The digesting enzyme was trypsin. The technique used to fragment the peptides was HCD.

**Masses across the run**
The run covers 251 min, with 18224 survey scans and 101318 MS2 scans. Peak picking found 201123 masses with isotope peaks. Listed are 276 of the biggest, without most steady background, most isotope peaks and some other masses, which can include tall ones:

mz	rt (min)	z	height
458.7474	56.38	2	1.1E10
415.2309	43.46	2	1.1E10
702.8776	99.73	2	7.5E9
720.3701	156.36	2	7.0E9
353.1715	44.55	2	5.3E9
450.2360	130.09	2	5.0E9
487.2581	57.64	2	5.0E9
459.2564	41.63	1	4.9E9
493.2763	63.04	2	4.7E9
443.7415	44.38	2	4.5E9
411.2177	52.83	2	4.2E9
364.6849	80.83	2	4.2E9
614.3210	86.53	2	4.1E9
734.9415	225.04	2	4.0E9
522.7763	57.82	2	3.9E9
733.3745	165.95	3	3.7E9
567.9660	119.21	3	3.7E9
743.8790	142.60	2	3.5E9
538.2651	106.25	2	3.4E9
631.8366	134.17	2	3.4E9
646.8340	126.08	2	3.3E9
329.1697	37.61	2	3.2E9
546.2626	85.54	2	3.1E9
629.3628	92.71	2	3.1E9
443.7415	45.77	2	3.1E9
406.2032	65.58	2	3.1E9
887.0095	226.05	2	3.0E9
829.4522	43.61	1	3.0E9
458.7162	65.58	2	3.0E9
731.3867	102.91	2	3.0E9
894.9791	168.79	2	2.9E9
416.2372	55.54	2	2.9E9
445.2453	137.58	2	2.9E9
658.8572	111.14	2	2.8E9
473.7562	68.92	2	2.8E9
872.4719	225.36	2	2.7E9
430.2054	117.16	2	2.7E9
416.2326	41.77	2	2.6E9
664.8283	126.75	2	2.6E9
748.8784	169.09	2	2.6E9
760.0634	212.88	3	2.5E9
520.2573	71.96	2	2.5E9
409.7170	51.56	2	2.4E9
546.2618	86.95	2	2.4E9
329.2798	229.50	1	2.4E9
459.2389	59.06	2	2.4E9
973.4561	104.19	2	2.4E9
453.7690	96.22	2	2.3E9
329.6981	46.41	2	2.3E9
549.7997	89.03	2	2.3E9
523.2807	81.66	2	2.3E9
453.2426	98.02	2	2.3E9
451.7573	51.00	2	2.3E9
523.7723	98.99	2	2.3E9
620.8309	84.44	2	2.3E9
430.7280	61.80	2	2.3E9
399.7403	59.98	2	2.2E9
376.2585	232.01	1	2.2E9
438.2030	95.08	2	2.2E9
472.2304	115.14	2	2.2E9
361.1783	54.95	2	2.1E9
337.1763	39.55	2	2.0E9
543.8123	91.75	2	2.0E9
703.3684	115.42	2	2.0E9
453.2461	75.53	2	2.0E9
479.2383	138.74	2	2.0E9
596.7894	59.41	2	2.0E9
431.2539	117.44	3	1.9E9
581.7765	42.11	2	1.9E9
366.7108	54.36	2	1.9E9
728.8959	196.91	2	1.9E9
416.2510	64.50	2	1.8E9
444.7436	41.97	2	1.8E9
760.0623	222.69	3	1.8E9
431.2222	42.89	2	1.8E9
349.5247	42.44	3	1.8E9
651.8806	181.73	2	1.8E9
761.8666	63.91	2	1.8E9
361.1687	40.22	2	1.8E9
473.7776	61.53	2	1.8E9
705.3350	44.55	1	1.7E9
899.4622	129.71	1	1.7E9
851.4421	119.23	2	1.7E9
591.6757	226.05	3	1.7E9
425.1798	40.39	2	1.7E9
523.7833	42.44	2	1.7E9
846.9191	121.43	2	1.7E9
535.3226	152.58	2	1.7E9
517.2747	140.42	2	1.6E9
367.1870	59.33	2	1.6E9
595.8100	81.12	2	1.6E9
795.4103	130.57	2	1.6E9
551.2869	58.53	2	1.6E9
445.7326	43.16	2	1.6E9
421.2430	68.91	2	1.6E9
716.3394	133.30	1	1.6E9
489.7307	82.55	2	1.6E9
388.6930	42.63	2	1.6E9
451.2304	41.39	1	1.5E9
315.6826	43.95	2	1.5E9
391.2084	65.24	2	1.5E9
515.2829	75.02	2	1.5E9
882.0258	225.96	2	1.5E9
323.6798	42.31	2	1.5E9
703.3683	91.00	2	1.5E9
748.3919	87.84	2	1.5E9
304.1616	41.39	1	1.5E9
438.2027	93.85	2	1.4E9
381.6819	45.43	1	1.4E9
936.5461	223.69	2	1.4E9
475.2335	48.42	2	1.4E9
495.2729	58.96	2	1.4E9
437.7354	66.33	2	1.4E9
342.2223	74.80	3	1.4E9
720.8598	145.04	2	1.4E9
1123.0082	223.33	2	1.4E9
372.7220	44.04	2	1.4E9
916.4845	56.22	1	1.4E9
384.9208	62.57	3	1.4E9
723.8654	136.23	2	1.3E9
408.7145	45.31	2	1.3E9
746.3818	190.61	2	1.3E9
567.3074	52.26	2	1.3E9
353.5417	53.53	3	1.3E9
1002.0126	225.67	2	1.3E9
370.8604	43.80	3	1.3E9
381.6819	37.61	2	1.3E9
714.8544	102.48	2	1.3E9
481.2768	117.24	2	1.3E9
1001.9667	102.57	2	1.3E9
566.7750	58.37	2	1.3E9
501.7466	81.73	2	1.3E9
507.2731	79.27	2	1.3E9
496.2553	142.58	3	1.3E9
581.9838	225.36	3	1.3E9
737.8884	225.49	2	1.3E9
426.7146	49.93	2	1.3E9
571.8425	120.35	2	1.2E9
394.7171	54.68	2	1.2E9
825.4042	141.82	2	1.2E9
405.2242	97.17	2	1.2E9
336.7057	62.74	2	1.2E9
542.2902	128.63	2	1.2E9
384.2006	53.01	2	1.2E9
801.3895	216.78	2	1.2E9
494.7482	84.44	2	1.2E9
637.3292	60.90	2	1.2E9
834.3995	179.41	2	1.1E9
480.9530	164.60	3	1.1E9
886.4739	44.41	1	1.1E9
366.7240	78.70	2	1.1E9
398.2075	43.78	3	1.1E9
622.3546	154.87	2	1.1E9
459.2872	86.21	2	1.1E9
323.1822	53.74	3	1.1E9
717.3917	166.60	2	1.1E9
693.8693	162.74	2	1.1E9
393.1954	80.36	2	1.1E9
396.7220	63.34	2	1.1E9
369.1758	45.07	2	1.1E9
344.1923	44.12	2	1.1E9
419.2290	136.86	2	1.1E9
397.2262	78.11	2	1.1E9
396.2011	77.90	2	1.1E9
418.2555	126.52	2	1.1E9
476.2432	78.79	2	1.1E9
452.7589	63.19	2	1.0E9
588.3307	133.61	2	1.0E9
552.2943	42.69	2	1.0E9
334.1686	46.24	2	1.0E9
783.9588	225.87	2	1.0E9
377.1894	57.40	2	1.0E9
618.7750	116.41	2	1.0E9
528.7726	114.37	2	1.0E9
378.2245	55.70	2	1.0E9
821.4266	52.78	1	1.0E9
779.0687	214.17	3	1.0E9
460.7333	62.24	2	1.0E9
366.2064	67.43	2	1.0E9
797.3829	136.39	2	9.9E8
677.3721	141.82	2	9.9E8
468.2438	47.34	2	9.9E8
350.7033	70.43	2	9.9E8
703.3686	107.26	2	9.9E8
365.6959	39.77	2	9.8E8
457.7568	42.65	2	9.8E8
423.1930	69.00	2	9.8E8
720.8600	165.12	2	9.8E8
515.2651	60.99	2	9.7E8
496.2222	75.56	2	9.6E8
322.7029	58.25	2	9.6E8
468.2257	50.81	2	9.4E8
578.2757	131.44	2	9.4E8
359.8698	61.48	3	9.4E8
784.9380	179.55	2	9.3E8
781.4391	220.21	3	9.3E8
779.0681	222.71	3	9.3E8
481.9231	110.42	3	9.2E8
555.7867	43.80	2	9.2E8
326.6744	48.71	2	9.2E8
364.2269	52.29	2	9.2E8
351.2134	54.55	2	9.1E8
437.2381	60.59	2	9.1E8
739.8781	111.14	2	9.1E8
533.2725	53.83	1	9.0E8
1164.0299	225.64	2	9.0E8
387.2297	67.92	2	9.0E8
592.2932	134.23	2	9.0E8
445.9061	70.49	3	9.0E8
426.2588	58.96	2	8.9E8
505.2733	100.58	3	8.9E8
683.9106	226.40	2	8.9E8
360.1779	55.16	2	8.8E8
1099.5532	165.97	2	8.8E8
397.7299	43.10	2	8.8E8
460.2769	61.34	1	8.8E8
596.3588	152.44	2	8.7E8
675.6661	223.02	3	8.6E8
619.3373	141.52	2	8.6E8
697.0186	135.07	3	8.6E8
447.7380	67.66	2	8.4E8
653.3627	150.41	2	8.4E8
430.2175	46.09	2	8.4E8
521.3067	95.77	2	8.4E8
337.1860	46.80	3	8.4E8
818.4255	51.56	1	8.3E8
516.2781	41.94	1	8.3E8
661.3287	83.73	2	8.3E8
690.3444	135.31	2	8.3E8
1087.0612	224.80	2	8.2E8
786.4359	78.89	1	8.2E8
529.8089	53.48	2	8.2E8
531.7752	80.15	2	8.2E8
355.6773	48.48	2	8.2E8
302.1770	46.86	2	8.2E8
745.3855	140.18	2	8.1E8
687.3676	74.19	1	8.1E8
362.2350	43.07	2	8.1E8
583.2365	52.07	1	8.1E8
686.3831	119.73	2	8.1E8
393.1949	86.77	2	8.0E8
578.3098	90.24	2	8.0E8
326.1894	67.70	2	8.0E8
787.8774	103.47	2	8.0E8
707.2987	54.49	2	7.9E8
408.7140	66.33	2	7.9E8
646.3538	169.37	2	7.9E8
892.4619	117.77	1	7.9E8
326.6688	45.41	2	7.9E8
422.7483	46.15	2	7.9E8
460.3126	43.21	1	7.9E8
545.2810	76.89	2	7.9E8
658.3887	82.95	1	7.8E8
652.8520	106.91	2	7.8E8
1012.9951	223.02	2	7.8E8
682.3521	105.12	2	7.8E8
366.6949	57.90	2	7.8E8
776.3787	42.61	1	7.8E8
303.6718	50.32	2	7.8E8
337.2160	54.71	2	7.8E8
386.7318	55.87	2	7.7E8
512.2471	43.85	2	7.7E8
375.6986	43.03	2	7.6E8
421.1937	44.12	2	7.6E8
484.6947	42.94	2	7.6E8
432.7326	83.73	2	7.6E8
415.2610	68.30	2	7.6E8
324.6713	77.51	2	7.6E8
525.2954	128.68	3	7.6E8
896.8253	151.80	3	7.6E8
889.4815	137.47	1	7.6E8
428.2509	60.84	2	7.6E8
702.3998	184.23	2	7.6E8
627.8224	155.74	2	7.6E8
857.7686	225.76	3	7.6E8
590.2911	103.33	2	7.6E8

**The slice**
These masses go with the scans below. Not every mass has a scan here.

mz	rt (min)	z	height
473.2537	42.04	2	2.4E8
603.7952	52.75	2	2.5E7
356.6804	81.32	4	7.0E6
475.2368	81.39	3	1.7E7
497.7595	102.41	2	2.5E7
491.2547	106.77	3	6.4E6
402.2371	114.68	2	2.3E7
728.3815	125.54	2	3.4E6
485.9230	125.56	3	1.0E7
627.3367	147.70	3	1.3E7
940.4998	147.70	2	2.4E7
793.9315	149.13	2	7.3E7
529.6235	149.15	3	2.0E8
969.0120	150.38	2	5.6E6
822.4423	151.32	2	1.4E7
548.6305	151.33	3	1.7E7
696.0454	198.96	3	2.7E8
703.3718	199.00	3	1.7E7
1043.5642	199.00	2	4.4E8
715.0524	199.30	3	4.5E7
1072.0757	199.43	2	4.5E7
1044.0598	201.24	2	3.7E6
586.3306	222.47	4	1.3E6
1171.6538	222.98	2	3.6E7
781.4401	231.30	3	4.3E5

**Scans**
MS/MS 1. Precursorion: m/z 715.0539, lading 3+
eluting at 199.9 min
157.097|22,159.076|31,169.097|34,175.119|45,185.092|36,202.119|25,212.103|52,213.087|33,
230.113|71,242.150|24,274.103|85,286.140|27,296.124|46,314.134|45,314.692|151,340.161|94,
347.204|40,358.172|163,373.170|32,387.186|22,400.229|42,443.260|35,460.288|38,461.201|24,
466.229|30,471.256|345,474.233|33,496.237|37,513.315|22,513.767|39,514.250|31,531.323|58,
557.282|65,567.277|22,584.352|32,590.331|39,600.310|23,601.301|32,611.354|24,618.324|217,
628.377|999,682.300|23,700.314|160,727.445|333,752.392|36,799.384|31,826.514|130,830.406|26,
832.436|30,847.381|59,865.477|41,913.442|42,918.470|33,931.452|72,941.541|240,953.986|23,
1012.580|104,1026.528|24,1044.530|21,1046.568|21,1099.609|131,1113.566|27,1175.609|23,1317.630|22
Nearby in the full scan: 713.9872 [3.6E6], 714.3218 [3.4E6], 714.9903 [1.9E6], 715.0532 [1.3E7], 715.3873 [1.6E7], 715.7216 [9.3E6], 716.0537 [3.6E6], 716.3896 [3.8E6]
ID: (cam)-ATQIFPDTLSADVVPALTAR [70%]
Assignments: y1+ (175.119); y3+ (347.204); y4+ (460.288); y5+ (531.323); y6+ (628.377); y6++ (314.692); y7+ (727.445); y8+ (826.514); y9+ (941.541); y10+ (1012.580); y11+ (1099.609); b2+ (230.113); b3+ (358.172); b4+ (471.256); b5+ (618.324); b7+ (830.406); b8+ (931.452); b9+ (1044.530); b12+ (1317.630); y4-NH3+ (443.260); y5-H2O+ (513.315); y6-NH3+ (611.354); b2-H2O+ (212.103); b3-H2O+ (340.161); b5-H2O+ (600.310); b5-NH3+ (601.301); b8-H2O+ (913.442); b9-H2O+ (1026.528); b10-H2O+ (1113.566); a2+ (202.119); a5+ (590.331); int(SA) (159.076); int(PA) (169.097); int(PD-CO) (185.092); int(PD) (213.087); int(QI) (242.150); int(SAD) (274.103); int(ADV) (286.140); int(PDT-H2O) (296.124); int(PDT) (314.134); int(SADV) (373.170); int(LSAD) (387.186); int(FPDT) (461.201); int(PDTLS) (514.250)

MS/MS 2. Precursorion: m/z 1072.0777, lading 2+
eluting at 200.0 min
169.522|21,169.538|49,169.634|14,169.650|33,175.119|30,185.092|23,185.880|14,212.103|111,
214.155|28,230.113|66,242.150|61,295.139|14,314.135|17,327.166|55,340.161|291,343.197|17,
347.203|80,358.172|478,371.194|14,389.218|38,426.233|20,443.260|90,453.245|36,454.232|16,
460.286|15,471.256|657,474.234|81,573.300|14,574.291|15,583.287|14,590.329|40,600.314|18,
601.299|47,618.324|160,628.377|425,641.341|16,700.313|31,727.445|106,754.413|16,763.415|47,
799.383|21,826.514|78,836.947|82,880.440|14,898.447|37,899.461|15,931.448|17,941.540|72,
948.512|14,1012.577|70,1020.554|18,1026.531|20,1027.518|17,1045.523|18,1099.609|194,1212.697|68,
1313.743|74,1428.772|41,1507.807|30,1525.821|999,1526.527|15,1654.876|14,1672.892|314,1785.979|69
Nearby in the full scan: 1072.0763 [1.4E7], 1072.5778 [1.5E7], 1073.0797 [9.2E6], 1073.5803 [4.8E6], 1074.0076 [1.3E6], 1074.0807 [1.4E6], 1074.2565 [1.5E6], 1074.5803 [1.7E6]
ID: (cam)-ATQIFPDTLSADVVPALTAR [65%]
Assignments: y1+ (175.119); y3+ (347.203); y4+ (460.286); y6+ (628.377); y7+ (727.445); y8+ (826.514); y9+ (941.540); y10+ (1012.577); y11+ (1099.609); y12+ (1212.697); y13+ (1313.743); y14+ (1428.772); y15+ (1525.821); y15++ (763.415); y16+ (1672.892); y16++ (836.947); y17+ (1785.979); b2+ (230.113); b3+ (358.172); b4+ (471.256); b5+ (618.324); b8+ (931.448); y4-NH3+ (443.260); y15-H2O+ (1507.807); y15-H2O++ (754.413); y16-H2O+ (1654.876); y18-H2O++ (948.512); b2-H2O+ (212.103); b3-H2O+ (340.161); b4-H2O+ (453.245); b4-NH3+ (454.232); b5-H2O+ (600.314); b5-NH3+ (601.299); b9-H2O+ (1026.531); b9-NH3+ (1027.518); a5+ (590.329); int(QI-CO) (214.155); int(QI) (242.150); int(PDT) (314.135); int(TQI) (343.197); int(QIF) (389.218)

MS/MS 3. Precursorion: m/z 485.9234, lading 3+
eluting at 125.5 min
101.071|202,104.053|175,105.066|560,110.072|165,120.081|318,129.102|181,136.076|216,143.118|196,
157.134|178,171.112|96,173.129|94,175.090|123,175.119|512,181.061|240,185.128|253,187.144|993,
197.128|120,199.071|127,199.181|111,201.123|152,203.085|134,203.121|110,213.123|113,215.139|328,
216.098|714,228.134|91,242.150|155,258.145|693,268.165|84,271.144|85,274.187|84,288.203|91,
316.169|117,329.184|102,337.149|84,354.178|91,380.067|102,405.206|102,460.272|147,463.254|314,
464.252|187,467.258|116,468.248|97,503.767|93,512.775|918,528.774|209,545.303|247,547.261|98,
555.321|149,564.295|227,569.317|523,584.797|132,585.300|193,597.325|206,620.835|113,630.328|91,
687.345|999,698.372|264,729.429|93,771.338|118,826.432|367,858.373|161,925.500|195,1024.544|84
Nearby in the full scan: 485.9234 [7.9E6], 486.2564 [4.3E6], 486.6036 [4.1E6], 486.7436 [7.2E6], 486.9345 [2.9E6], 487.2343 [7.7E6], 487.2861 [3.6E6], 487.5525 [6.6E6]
ID: SQLAMVQTHWVR [99%]
Assignments: y1+ (175.119); y2+ (274.187); y4+ (597.325); y5+ (698.372); y6+ (826.432); y7+ (925.500); y7++ (463.254); y8++ (528.774); y9++ (564.295); y10++ (620.835); b2+ (216.098); b3+ (329.184); b6+ (630.328); y6-NH3++ (405.206); b2-NH3+ (199.071); int(LAM) (316.169); imm(Q) (101.071); imm(M) (104.053); imm(H) (110.072)

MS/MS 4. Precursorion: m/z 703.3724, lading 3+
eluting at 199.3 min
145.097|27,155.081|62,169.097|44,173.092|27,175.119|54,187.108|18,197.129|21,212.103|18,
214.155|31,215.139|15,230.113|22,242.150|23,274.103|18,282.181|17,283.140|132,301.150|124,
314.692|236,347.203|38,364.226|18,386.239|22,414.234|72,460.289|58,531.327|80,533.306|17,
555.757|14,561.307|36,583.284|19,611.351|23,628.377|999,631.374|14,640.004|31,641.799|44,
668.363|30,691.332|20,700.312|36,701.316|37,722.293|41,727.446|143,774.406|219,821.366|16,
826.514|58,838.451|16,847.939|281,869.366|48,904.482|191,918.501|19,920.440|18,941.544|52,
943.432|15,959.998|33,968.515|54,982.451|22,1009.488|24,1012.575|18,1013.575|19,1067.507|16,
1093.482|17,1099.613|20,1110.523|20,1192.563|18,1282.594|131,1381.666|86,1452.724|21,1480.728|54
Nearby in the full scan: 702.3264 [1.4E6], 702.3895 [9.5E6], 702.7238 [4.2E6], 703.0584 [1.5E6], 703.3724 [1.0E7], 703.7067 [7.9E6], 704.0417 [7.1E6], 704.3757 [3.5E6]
ID: ATQIFPDTLSADVVPALTAR, carrying a sodium ion in place of a proton (+21.982 Da) at an undetermined site [90%]
Assignments: y1+ (175.119); y3+ (347.203); y4+ (460.289); y5+ (531.327); y6+ (628.377); y6++ (314.692); y7+ (727.446); y7++ (364.226); y8+ (826.514); y9+ (941.544); y10+ (1012.575); y11+ (1099.613); y15++ (774.406); y16++ (847.939); y17++ (904.482); y18++ (968.515); b2+ (173.092); b3+ (301.150); b4+ (414.234); b5+ (561.307); b9+ (1009.488); b12+ (1282.594); b13+ (1381.666); b14+ (1480.728); y6-NH3+ (611.351); y18-NH3++ (959.998); b2-H2O+ (155.081); b3-H2O+ (283.140); a2+ (145.097); a4+ (386.239); a5+ (533.306); a14+ (1452.724); int(PA) (169.097); int(VP) (197.129); int(TQ-H2O) (212.103); int(QI-CO) (214.155); int(TL) (215.139); int(TQ) (230.113); int(QI) (242.150); int(SAD) (274.103); int(PAL) (282.181); y10+ iso1 (1013.575)

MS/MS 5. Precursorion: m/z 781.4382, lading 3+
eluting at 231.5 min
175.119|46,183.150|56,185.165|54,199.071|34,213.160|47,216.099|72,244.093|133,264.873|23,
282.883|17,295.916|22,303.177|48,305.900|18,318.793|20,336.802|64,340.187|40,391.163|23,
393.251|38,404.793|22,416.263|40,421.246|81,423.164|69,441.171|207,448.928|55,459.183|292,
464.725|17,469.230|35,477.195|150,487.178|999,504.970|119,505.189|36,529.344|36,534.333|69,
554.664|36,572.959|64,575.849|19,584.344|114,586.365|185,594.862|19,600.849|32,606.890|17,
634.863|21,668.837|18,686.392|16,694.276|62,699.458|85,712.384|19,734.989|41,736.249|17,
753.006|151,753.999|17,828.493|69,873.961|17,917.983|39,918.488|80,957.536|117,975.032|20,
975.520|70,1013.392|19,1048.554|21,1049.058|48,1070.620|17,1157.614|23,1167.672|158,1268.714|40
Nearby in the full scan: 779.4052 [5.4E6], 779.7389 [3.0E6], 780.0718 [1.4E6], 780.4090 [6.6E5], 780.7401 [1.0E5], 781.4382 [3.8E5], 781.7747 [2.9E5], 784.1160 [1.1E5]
ID: unknown

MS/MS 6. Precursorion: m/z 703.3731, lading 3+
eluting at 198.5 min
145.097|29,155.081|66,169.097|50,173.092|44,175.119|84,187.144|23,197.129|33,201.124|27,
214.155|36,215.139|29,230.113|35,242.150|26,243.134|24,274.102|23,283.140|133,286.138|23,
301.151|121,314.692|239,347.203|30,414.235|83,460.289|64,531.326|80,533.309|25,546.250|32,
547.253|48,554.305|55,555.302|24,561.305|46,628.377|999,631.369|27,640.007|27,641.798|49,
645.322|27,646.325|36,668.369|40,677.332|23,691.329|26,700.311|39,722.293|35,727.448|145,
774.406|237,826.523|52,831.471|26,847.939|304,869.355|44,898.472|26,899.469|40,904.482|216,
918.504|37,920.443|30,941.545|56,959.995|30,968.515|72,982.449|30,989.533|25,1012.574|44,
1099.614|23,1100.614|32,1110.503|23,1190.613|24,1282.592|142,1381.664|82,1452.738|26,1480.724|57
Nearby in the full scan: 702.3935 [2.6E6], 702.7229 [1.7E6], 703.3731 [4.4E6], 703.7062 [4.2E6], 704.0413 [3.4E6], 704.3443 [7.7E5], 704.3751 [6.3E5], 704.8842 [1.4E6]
The same precursor as scan 4. Shared peaks include scan 4's y8+, y9+, y10+, y11+, y15++, y16++, y17++ and y18++.
ID: ATQIFPDTLSADVVPALTAR with a sodium ion in place of a proton (+21.982 Da) (unlocalised) [90%]
Assignments: y1+ (175.119); y3+ (347.203); y4+ (460.289); y5+ (531.326); y6+ (628.377); y6++ (314.692); y7+ (727.448); y8+ (826.523); y9+ (941.545); y10+ (1012.574); y11+ (1099.614); y15++ (774.406); y16++ (847.939); y17++ (904.482); y18++ (968.515); b2+ (173.092); b3+ (301.151); b4+ (414.235); b5+ (561.305); b12+ (1282.592); b13+ (1381.664); b14+ (1480.724); y18-NH3++ (959.995); b2-H2O+ (155.081); b3-H2O+ (283.140); a2+ (145.097); a5+ (533.309); a14+ (1452.738); int(PA) (169.097); int(TL-CO) (187.144); int(VP) (197.129); int(LS) (201.124); int(QI-CO) (214.155); int(TL) (215.139); int(TQ) (230.113); int(QI) (242.150); int(SAD) (274.102); int(ADV) (286.138)

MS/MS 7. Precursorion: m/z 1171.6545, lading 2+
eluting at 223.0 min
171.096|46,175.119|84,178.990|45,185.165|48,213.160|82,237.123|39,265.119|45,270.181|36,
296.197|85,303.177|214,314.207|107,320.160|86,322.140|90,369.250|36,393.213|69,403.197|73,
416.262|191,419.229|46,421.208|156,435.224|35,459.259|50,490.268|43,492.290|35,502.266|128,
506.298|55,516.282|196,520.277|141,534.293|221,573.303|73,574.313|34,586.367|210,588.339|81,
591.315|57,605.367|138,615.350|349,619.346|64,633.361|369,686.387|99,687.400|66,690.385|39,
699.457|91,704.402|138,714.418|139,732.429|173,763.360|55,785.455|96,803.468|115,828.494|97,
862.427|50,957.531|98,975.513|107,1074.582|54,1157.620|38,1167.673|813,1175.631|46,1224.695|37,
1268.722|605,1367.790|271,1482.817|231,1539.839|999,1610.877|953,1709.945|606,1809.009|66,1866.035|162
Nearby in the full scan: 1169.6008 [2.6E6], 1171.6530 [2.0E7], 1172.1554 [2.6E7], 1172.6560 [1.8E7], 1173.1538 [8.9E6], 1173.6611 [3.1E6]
ID: none found

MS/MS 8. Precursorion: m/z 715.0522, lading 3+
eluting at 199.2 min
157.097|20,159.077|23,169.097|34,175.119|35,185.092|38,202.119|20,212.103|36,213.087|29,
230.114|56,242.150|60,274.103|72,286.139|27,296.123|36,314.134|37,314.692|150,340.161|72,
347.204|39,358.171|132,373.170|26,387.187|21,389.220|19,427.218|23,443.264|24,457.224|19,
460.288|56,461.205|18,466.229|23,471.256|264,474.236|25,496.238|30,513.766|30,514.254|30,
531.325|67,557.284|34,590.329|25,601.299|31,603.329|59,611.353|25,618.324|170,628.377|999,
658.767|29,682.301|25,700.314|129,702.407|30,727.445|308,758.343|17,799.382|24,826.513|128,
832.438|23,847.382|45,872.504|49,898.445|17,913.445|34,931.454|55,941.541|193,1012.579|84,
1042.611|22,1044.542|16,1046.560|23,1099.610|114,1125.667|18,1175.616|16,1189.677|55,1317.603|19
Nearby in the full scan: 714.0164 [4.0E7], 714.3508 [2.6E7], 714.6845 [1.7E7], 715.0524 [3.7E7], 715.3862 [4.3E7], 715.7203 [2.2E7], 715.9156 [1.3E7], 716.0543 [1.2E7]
Relative to scan 6, the neutral mass is about 35.04 Da heavier. Shared peaks include scan 6's y5+, y6+, y6++, y7+, y8+, y9+, y10+ and y11+.
ID: (cam)-ATQIFPDTLSADVVPALTAR [75%]
Assignments: y1+ (175.119); y3+ (347.204); y4+ (460.288); y5+ (531.325); y6+ (628.377); y6++ (314.692); y7+ (727.445); y8+ (826.513); y9+ (941.541); y10+ (1012.579); y11+ (1099.610); b2+ (230.114); b3+ (358.171); b4+ (471.256); b5+ (618.324); b8+ (931.454); b9+ (1044.542); y4-NH3+ (443.264); y6-NH3+ (611.353); b2-H2O+ (212.103); b3-H2O+ (340.161); b5-NH3+ (601.299); b8-H2O+ (913.445); a2+ (202.119); a5+ (590.329); int(SA) (159.077); int(PA) (169.097); int(PD-CO) (185.092); int(PD) (213.087); int(QI) (242.150); int(SAD) (274.103); int(ADV) (286.139); int(PDT-H2O) (296.123); int(PDT) (314.134); int(SADV) (373.170); int(LSAD) (387.187); int(QIF) (389.220); int(PDTL) (427.218); int(FPDT) (461.205); int(PDTLS) (514.254)

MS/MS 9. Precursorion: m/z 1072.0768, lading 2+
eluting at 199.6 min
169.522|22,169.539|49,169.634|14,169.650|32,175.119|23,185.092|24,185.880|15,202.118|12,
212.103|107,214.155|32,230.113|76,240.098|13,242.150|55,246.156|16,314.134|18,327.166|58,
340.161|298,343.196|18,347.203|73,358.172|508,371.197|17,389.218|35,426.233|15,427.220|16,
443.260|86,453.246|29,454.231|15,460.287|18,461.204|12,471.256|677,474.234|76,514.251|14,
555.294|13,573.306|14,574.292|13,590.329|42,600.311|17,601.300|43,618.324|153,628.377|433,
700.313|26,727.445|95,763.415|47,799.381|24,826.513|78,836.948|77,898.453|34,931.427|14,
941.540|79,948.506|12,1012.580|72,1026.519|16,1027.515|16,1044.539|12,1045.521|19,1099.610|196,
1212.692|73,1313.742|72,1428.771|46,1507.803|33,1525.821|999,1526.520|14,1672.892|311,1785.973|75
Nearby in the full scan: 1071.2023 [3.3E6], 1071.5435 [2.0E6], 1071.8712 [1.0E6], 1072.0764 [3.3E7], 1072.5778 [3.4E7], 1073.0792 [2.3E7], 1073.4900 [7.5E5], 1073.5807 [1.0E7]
Against scan 6, the neutral mass is about 35.04 Da heavier. The peaks in common include scan 6's y3+, y4+, y6+, y7+, y8+, y9+, y10+ and y11+.
ID: (cam)-ATQIFPDTLSADVVPALTAR [60%]
Assignments: y1+ (175.119); y2+ (246.156); y3+ (347.203); y4+ (460.287); y6+ (628.377); y7+ (727.445); y8+ (826.513); y9+ (941.540); y10+ (1012.580); y11+ (1099.610); y12+ (1212.692); y13+ (1313.742); y14+ (1428.771); y15+ (1525.821); y15++ (763.415); y16+ (1672.892); y16++ (836.948); y17+ (1785.973); b2+ (230.113); b3+ (358.172); b4+ (471.256); b5+ (618.324); b9+ (1044.539); y4-NH3+ (443.260); y15-H2O+ (1507.803); y18-H2O++ (948.506); b2-H2O+ (212.103); b3-H2O+ (340.161); b4-H2O+ (453.246); b4-NH3+ (454.231); b5-H2O+ (600.311); b5-NH3+ (601.300); b9-H2O+ (1026.519); b9-NH3+ (1027.515); a2+ (202.118); a5+ (590.329); int(QI-CO) (214.155); int(QI) (242.150); int(PDT) (314.134); int(TQI) (343.196); int(QIF) (389.218); int(PDTL) (427.220); int(FPDT) (461.204); int(PDTLS) (514.251)

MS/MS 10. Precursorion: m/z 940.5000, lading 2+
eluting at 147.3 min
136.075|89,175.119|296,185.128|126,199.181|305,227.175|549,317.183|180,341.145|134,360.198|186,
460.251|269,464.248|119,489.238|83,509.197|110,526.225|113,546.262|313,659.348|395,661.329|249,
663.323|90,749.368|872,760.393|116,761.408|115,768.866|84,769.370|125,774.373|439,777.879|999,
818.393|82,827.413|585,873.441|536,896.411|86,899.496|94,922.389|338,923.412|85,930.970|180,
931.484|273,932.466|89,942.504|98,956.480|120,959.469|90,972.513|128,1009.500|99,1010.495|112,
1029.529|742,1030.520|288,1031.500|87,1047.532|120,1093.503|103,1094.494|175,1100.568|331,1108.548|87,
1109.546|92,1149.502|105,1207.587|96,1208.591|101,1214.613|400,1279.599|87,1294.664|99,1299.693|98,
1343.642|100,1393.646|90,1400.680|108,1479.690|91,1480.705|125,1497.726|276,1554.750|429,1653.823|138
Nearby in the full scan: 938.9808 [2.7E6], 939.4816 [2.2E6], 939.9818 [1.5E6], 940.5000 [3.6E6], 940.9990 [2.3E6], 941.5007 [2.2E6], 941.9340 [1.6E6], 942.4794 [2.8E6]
ID: ILVGPGENAGVVDLGEGQR [99%]
Assignments: y1+ (175.119); y3+ (360.198); y4+ (489.238); y5+ (546.262); y6+ (659.348); y7+ (774.373); y8+ (873.441); y9+ (972.513); y10+ (1029.529); y11+ (1100.568); y12+ (1214.613); y13+ (1343.642); y14+ (1400.680); y15+ (1497.726); y15++ (749.368); y16+ (1554.750); y16++ (777.879); y17+ (1653.823); y17++ (827.413); b2+ (227.175); y13-H2O++ (663.323); y15-NH3+ (1480.705); y16-H2O++ (768.866); y16-NH3++ (769.370); a2+ (199.181); precursor-H2O++ (931.484); int(GPGE) (341.145); int(PGENAG) (526.225)

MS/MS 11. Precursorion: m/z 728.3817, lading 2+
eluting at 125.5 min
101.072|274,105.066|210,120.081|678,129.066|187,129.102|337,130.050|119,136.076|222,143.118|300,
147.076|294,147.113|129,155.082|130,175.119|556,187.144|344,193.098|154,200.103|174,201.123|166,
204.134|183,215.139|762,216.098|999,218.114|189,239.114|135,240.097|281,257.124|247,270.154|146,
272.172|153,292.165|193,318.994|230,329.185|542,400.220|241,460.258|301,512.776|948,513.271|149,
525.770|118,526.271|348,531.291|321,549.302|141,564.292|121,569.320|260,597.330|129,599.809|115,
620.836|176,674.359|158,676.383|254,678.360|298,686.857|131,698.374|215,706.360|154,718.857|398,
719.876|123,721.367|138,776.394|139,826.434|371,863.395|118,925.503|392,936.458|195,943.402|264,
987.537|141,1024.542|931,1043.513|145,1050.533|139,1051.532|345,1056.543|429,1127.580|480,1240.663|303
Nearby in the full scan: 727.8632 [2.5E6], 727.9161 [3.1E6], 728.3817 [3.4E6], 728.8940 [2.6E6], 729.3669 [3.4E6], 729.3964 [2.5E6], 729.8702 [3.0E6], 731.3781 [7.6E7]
The same neutral mass as scan 3, at another charge and at about the same time. Recurring here: that scan's b3+, y1+, y4+, y5+, y6+, y7+, y9++ and y10++.
ID: SQLAMVQTHWVR [99%]
Assignments: y1+ (175.119); y4+ (597.330); y5+ (698.374); y6+ (826.434); y7+ (925.503); y8+ (1056.543); y9+ (1127.580); y9++ (564.292); y10+ (1240.663); y10++ (620.836); b2+ (216.098); b3+ (329.185); b4+ (400.220); imm(Q) (101.072)

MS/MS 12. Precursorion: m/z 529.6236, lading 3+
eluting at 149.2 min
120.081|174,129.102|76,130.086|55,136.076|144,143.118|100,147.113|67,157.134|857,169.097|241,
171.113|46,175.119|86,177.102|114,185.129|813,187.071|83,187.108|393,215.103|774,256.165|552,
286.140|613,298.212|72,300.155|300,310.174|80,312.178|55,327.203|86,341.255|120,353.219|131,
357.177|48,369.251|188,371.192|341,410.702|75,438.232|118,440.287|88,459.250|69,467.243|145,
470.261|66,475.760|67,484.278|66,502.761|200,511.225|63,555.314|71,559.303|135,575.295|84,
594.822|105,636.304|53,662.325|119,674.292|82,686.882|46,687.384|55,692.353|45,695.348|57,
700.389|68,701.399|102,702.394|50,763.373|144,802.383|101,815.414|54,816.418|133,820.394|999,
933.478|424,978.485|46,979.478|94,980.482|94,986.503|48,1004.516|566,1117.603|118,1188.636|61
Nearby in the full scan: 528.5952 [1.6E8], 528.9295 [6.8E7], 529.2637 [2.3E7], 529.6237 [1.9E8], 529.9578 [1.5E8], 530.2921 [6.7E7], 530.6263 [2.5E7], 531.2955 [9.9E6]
ID: VDALAIAIGTSHGAYK [99%]
Assignments: y1+ (147.113); y2+ (310.174); y4+ (438.232); y5+ (575.295); y6+ (662.325); y7+ (763.373); y8+ (820.394); y8++ (410.702); y9+ (933.478); y9++ (467.243); y10+ (1004.516); y10++ (502.761); y11+ (1117.603); y11++ (559.303); y12+ (1188.636); y12++ (594.822); y14++ (686.882); b2+ (215.103); b3+ (286.140); b5+ (470.261); y1-H2O+ (129.102); y1-NH3+ (130.086); y8-H2O+ (802.383); y10-H2O+ (986.503); a2+ (187.108); int(IG-CO) (143.118); int(AL-CO) (157.134); int(IG) (171.113); int(AL) (185.129); int(DA) (187.071); int(ALA) (256.165); int(LAI) (298.212); int(DAL) (300.155); int(ALAI) (369.251); int(DALA) (371.192); imm(Y) (136.076); y14++ iso1 (687.384)

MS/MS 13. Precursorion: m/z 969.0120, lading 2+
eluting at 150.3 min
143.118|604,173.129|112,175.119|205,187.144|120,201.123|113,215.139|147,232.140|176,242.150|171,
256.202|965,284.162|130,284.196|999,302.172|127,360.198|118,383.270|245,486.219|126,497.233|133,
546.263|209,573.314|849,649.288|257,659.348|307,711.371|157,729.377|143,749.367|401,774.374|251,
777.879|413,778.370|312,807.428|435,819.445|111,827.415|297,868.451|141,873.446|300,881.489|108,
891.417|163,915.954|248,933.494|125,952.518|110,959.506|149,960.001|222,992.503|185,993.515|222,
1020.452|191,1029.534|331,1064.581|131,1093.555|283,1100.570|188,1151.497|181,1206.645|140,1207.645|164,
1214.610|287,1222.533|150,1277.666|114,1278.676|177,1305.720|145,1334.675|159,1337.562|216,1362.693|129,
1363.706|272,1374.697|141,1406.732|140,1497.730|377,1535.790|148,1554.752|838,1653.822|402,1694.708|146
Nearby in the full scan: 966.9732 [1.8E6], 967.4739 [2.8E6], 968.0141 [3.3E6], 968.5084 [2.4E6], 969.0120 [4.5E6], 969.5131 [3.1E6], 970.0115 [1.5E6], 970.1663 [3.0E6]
Against scan 10, this peptide measures about 57.02 Da heavier. The peaks in common include that scan's y11+, y12+, y15+, y15++, y16+, y16++, y17+ and y17++. Moved by the same mass: scan 10's b2+ to 284.196.
ID: (cam)-ILVGPGENAGVVDLGEGQR [65%]
Assignments: y1+ (175.119); y3+ (360.198); y5+ (546.263); y6+ (659.348); y7+ (774.374); y8+ (873.446); y10+ (1029.534); y11+ (1100.570); y12+ (1214.610); y15+ (1497.730); y15++ (749.367); y16+ (1554.752); y16++ (777.879); y17+ (1653.822); y17++ (827.415); b2+ (284.196); b3+ (383.270); b11+ (1064.581); b13+ (1278.676); a1+ (143.118); a2+ (256.202); precursor-H2O++ (960.001)

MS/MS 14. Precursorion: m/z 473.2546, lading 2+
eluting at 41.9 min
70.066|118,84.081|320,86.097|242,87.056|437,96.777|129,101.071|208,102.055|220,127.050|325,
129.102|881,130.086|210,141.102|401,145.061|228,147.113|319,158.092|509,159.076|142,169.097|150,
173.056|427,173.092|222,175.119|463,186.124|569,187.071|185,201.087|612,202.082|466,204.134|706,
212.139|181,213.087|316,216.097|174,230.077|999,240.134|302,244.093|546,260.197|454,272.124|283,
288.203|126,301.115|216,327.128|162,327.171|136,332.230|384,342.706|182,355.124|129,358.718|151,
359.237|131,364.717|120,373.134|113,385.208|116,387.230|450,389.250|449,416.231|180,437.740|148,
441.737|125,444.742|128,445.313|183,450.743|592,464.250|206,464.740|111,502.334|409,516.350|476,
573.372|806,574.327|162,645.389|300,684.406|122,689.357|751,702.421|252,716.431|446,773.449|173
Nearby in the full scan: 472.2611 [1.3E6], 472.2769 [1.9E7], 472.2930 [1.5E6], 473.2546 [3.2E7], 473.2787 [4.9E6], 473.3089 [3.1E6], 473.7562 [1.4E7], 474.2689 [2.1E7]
ID: NDAEALK(cam)K [75%]
Assignments: y1+ (147.113); y2+ (332.230); y3+ (445.313); y4+ (516.350); y5+ (645.389); y6+ (716.431); y6++ (358.718); y7++ (416.231); b2+ (230.077); b3+ (301.115); y1-H2O+ (129.102); y1-NH3+ (130.086); a1+ (87.056); a2+ (202.082); precursor-H2O++ (464.250); precursor-NH3++ (464.740); int(AEA) (272.124); int(AEAL) (385.208); imm(K-NH3) (84.081); imm(L/I) (86.097); imm(E) (102.055)

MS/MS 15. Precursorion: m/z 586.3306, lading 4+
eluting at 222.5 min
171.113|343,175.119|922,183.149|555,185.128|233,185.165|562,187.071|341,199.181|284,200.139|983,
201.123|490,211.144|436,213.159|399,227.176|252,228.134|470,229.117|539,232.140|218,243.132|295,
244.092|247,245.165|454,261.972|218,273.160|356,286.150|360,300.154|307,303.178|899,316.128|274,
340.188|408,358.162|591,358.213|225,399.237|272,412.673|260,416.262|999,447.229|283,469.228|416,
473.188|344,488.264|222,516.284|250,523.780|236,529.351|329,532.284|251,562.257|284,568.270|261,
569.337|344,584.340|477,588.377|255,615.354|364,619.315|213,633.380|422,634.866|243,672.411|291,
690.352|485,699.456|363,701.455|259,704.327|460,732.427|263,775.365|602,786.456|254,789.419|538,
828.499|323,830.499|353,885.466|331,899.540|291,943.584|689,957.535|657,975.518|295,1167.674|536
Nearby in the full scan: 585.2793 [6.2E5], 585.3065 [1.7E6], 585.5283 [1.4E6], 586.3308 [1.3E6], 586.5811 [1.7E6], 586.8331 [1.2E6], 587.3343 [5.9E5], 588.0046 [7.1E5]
ID: no confident match

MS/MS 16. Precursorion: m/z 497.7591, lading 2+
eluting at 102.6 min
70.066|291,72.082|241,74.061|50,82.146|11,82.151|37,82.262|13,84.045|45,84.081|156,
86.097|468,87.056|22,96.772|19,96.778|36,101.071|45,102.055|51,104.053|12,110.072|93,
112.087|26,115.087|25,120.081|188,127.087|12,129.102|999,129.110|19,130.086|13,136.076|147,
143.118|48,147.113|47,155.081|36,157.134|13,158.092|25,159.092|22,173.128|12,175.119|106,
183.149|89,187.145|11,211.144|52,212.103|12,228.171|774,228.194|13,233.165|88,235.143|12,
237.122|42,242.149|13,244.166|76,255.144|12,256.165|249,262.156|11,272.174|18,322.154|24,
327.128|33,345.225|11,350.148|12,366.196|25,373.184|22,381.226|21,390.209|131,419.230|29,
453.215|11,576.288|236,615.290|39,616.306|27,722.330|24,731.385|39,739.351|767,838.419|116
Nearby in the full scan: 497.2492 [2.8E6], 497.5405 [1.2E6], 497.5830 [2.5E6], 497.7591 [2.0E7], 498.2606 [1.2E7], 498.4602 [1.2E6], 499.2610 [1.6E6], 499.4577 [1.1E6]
ID: (cam)-VVYWGTGR [85%]
Assignments: y1+ (175.119); y4+ (390.209); y5+ (576.288); y6+ (739.351); y7+ (838.419); b2+ (256.165); b3+ (419.230); y1-NH3+ (158.092); y4-NH3+ (373.184); y6-NH3+ (722.330); a1+ (129.102); a2+ (228.171); int(YW-CO) (322.154); int(YW) (350.148); imm(V) (72.082); imm(T) (74.061); imm(R-NH3) (112.087); imm(Y) (136.076); imm(W) (159.092)

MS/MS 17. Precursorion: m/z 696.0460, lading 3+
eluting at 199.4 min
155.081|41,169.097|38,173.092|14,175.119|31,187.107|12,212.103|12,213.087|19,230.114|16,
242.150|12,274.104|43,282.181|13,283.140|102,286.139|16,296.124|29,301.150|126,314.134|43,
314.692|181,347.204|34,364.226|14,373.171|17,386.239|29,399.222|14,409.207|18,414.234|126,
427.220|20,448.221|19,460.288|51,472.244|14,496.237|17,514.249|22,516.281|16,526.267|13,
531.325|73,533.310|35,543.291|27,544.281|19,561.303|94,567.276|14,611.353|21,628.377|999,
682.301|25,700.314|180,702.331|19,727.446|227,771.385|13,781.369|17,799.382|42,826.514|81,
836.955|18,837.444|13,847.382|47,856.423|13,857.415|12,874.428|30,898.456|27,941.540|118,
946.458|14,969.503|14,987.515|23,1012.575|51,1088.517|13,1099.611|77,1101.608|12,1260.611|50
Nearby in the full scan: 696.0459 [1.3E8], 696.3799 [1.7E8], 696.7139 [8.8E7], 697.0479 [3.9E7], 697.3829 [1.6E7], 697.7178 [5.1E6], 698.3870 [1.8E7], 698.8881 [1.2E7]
Compared with scan 4, this peptide measures about 21.98 Da lighter. The peaks in common include that scan's y6+, y6++, y7+, y7++, y8+, y9+, y10+ and y11+. Moved by the same mass, divided by the ion's charge: scan 4's b9+ to 987.515, b12+ to 1260.611, y16++ to 836.955.
ID: ATQIFPDTLSADVVPALTAR [99%]
Assignments: y1+ (175.119); y3+ (347.204); y4+ (460.288); y5+ (531.325); y6+ (628.377); y6++ (314.692); y7+ (727.446); y7++ (364.226); y8+ (826.514); y9+ (941.540); y10+ (1012.575); y11+ (1099.611); y16++ (836.955); b2+ (173.092); b3+ (301.150); b4+ (414.234); b5+ (561.303); b8+ (874.428); b9+ (987.515); b12+ (1260.611); y6-NH3+ (611.353); b2-H2O+ (155.081); b3-H2O+ (283.140); b5-H2O+ (543.291); b5-NH3+ (544.281); b8-H2O+ (856.423); b9-H2O+ (969.503); a4+ (386.239); a5+ (533.310); int(PA) (169.097); int(TQ-H2O) (212.103); int(PD) (213.087); int(TQ) (230.114); int(QI) (242.150); int(SAD) (274.104); int(PAL) (282.181); int(ADV) (286.139); int(PDT-H2O) (296.124); int(PDT) (314.134); int(SADV) (373.171); int(PDTL) (427.220); int(PDTLS) (514.249)

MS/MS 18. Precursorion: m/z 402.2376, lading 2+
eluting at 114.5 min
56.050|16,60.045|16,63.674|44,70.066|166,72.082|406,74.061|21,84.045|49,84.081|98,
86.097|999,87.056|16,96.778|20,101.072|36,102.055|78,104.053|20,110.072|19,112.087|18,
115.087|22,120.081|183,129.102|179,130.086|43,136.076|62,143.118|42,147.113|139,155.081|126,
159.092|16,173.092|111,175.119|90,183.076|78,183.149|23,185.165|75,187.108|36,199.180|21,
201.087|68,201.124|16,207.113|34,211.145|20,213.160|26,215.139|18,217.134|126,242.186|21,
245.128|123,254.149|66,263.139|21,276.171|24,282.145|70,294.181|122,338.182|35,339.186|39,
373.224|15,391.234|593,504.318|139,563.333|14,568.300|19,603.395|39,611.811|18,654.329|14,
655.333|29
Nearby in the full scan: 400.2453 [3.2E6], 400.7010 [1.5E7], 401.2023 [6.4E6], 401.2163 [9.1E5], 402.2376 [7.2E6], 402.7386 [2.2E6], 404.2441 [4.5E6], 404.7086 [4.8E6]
ID: EAVLPFK [99%]
Assignments: y1+ (147.113); y2+ (294.181); y3+ (391.234); y4+ (504.318); b2+ (201.087); y1-H2O+ (129.102); y1-NH3+ (130.086); y2-H2O+ (276.171); y3-H2O+ (373.224); b2-H2O+ (183.076); b3-H2O+ (282.145); a1+ (102.055); a2+ (173.092); int(LP-CO) (183.149); int(VL-CO) (185.165); int(LP) (211.145); int(VL) (213.160); int(PF-CO) (217.134); int(PF) (245.128); imm(P) (70.066); imm(V) (72.082); imm(E-H2O) (84.045); imm(K-NH3) (84.081); imm(L/I) (86.097); imm(F) (120.081)

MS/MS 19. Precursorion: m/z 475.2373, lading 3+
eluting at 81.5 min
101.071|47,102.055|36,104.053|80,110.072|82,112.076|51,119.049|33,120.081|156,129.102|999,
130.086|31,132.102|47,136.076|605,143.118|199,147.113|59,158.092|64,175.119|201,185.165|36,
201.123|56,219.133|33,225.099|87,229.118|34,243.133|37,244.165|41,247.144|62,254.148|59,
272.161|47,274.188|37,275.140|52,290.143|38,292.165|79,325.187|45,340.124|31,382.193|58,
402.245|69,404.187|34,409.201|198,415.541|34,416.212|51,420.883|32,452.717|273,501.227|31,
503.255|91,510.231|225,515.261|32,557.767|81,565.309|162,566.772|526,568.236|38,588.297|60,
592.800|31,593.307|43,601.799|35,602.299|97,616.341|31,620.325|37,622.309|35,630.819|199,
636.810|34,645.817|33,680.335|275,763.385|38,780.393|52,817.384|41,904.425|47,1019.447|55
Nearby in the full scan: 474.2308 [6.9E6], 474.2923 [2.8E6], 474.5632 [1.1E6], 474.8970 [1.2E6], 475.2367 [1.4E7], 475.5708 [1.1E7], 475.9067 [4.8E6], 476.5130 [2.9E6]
ID: YKIDSHDYQVR [99%]
Assignments: y1+ (175.119); y2+ (274.188); y3+ (402.245); y4+ (565.309); y5+ (680.335); y6++ (409.201); y7+ (904.425); y7++ (452.717); y8+ (1019.447); y8++ (510.231); y9++ (566.772); y10++ (630.819); y10+++ (420.883); b2+ (292.165); y1-NH3+ (158.092); y8-H2O++ (501.227); y9-H2O++ (557.767); y10-NH3++ (622.309); b2-NH3+ (275.140); int(ID-CO) (201.123); int(SH) (225.099); int(ID) (229.118); int(DSH) (340.124); imm(Q) (101.071); imm(H) (110.072); imm(Y) (136.076)

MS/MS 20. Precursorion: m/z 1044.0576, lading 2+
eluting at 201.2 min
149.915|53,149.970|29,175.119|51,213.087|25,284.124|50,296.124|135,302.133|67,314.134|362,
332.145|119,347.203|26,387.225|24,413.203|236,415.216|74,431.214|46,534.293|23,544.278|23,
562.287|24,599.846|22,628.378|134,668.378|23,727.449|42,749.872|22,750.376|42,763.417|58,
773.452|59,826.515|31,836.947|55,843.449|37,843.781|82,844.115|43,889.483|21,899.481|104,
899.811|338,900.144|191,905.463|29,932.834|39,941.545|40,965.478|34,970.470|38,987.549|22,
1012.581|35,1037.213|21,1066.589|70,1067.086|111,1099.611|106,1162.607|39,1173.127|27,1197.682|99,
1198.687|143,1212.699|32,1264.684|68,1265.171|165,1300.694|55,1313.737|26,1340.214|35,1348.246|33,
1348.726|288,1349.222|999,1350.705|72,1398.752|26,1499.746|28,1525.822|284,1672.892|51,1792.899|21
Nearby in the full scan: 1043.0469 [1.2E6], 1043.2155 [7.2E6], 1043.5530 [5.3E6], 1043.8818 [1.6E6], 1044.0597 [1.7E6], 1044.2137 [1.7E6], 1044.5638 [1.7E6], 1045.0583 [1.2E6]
Relative to scan 17, this peptide measures about 0.98 Da heavier. Recurring here: that scan's y3+, y6+, y7+, y8+, y9+, y10+, y11+ and y16++. Moved by the same mass: that scan's b3+ to 302.133, b4+ to 415.216, b5+ to 562.287.
ID: ATQ(deam)IFPDTLSADVVPALTAR [95%]
Assignments: y1+ (175.119); y3+ (347.203); y6+ (628.378); y7+ (727.449); y8+ (826.515); y9+ (941.545); y10+ (1012.581); y11+ (1099.611); y12+ (1212.699); y13+ (1313.737); y15+ (1525.822); y15++ (763.417); y16+ (1672.892); y16++ (836.947); b3+ (302.133); b4+ (415.216); b5+ (562.287); b3-H2O+ (284.124); b5-H2O+ (544.278); a4+ (387.225); a5+ (534.293); int(PDT-H2O) (296.124); int(PDT) (314.134)

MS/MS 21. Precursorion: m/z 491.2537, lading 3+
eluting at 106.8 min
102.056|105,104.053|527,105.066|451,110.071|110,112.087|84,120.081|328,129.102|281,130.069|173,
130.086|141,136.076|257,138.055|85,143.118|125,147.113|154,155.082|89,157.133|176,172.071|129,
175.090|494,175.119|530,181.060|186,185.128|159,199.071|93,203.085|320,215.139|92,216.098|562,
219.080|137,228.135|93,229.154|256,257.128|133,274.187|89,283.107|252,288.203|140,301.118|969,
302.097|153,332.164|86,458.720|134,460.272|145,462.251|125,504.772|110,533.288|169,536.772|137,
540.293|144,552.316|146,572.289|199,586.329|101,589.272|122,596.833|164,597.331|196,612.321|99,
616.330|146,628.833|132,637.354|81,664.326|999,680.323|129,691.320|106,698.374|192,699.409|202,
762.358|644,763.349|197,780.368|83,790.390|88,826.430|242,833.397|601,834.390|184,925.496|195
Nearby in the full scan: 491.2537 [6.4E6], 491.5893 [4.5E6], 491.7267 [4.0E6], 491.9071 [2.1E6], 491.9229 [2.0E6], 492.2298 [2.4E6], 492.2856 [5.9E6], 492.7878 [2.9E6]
Compared with scan 11, this peptide measures about 15.99 Da heavier. The peaks in common include scan 11's b2+, y1+, y4+, y5+, y6+ and y7+. Moved by the same mass, divided by the ion's charge: that scan's y9++ to 572.289, y10++ to 628.833.
ID: SQLAM(ox)VQTHWVR [99%]
Assignments: y1+ (175.119); y2+ (274.187); y3+ (460.272); y4+ (597.331); y5+ (698.374); y6+ (826.430); y7+ (925.496); y8++ (536.772); y9++ (572.289); y10++ (628.833); b2+ (216.098); y8-CH4SO++ (504.772); y9-CH4SO++ (540.293); y10-CH4SO++ (596.833); b2-NH3+ (199.071); int(LAM(ox)) (332.164); imm(M) (104.053); imm(H) (110.071); imm(R-NH3) (112.087)

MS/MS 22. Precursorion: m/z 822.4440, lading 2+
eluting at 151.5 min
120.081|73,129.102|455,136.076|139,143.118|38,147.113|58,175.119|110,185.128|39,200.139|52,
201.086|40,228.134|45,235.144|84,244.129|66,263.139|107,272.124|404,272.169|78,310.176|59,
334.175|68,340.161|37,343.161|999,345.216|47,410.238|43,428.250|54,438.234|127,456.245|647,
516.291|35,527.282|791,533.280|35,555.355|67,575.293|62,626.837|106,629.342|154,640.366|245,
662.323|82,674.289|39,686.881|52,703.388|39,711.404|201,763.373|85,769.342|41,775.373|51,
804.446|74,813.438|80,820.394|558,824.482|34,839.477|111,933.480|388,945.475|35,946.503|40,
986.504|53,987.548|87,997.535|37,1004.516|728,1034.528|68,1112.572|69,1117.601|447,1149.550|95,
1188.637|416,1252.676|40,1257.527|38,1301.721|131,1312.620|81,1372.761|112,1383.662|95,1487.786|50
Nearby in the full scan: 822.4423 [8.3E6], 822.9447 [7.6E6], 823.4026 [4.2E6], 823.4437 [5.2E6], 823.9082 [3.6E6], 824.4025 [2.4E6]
Against scan 12, the neutral mass is about 57.02 Da heavier. Shared peaks include scan 12's y6+, y7+, y8+, y9+, y10+, y11+, y12+ and y14++. Shifted by that mass: that scan's b2+ to 272.124, b3+ to 343.161, b5+ to 527.282.
ID: (cam)-VDALAIAIGTSHGAYK [90%]
Assignments: y1+ (147.113); y2+ (310.176); y4+ (438.234); y5+ (575.293); y6+ (662.323); y7+ (763.373); y8+ (820.394); y9+ (933.480); y10+ (1004.516); y11+ (1117.601); y12+ (1188.637); y13+ (1301.721); y14+ (1372.761); y14++ (686.881); y15+ (1487.786); b2+ (272.124); b3+ (343.161); b4+ (456.245); b5+ (527.282); b6+ (640.366); b7+ (711.404); b8+ (824.482); y10-H2O+ (986.504); a1+ (129.102); a2+ (244.129); a4+ (428.250); precursor-H2O++ (813.438); int(AL) (185.128); imm(Y) (136.076)

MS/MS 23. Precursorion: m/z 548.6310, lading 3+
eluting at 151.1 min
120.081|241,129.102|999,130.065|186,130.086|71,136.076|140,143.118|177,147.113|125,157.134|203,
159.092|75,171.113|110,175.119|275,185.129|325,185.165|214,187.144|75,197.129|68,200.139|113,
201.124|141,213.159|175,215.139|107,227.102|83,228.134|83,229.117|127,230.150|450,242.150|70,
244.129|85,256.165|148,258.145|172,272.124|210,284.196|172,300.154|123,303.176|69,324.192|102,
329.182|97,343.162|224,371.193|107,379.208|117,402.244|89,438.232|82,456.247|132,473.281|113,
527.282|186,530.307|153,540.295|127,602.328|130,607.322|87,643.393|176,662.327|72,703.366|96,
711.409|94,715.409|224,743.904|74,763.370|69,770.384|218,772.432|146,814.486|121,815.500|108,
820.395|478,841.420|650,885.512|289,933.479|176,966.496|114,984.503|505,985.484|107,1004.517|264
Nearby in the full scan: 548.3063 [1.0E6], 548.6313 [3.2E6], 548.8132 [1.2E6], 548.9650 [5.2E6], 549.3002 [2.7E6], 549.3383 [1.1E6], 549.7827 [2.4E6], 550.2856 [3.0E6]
The same neutral mass as scan 22, at another charge and at about the same time. The peaks in common include that scan's b7+, y1+, y4+, y6+, y7+, y8+, y9+ and y10+.
ID: (cam)-VDALAIAIGTSHGAYK [70%]
Assignments: y1+ (147.113); y4+ (438.232); y6+ (662.327); y7+ (763.370); y8+ (820.395); y9+ (933.479); y10+ (1004.517); b2+ (272.124); b3+ (343.162); b4+ (456.247); b5+ (527.282); b7+ (711.409); y1-NH3+ (130.086); a1+ (129.102); a2+ (244.129); int(AIG) (242.150); int(ALA) (256.165); int(DAL) (300.154); int(DALA) (371.193); imm(Y) (136.076)

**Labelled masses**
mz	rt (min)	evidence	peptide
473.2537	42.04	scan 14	NDAEALK(cam)K (uncertain)
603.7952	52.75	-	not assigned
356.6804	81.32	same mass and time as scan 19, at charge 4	YKIDSHDYQVR
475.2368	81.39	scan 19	YKIDSHDYQVR
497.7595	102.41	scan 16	(cam)-VVYWGTGR
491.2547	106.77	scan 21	SQLAM(ox)VQTHWVR
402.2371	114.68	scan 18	EAVLPFK
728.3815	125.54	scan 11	SQLAMVQTHWVR
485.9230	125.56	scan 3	SQLAMVQTHWVR
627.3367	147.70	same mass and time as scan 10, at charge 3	ILVGPGENAGVVDLGEGQR
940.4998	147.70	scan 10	ILVGPGENAGVVDLGEGQR
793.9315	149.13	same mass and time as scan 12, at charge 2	VDALAIAIGTSHGAYK
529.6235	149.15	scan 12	VDALAIAIGTSHGAYK
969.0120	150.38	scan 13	(cam)-ILVGPGENAGVVDLGEGQR (uncertain)
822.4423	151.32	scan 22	(cam)-VDALAIAIGTSHGAYK
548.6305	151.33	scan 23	(cam)-VDALAIAIGTSHGAYK (uncertain)
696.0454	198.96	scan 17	ATQIFPDTLSADVVPALTAR
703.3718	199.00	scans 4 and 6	ATQIFPDTLSADVVPALTAR and a sodium ion in place of a proton (+21.982 Da), position not fixed by the fragments
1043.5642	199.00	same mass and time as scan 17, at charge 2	ATQIFPDTLSADVVPALTAR
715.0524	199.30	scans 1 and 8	(cam)-ATQIFPDTLSADVVPALTAR (uncertain)
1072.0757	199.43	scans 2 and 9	(cam)-ATQIFPDTLSADVVPALTAR (uncertain)
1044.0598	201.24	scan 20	ATQ(deam)IFPDTLSADVVPALTAR
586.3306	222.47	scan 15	not assigned
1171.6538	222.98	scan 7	not assigned
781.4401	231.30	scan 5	not assigned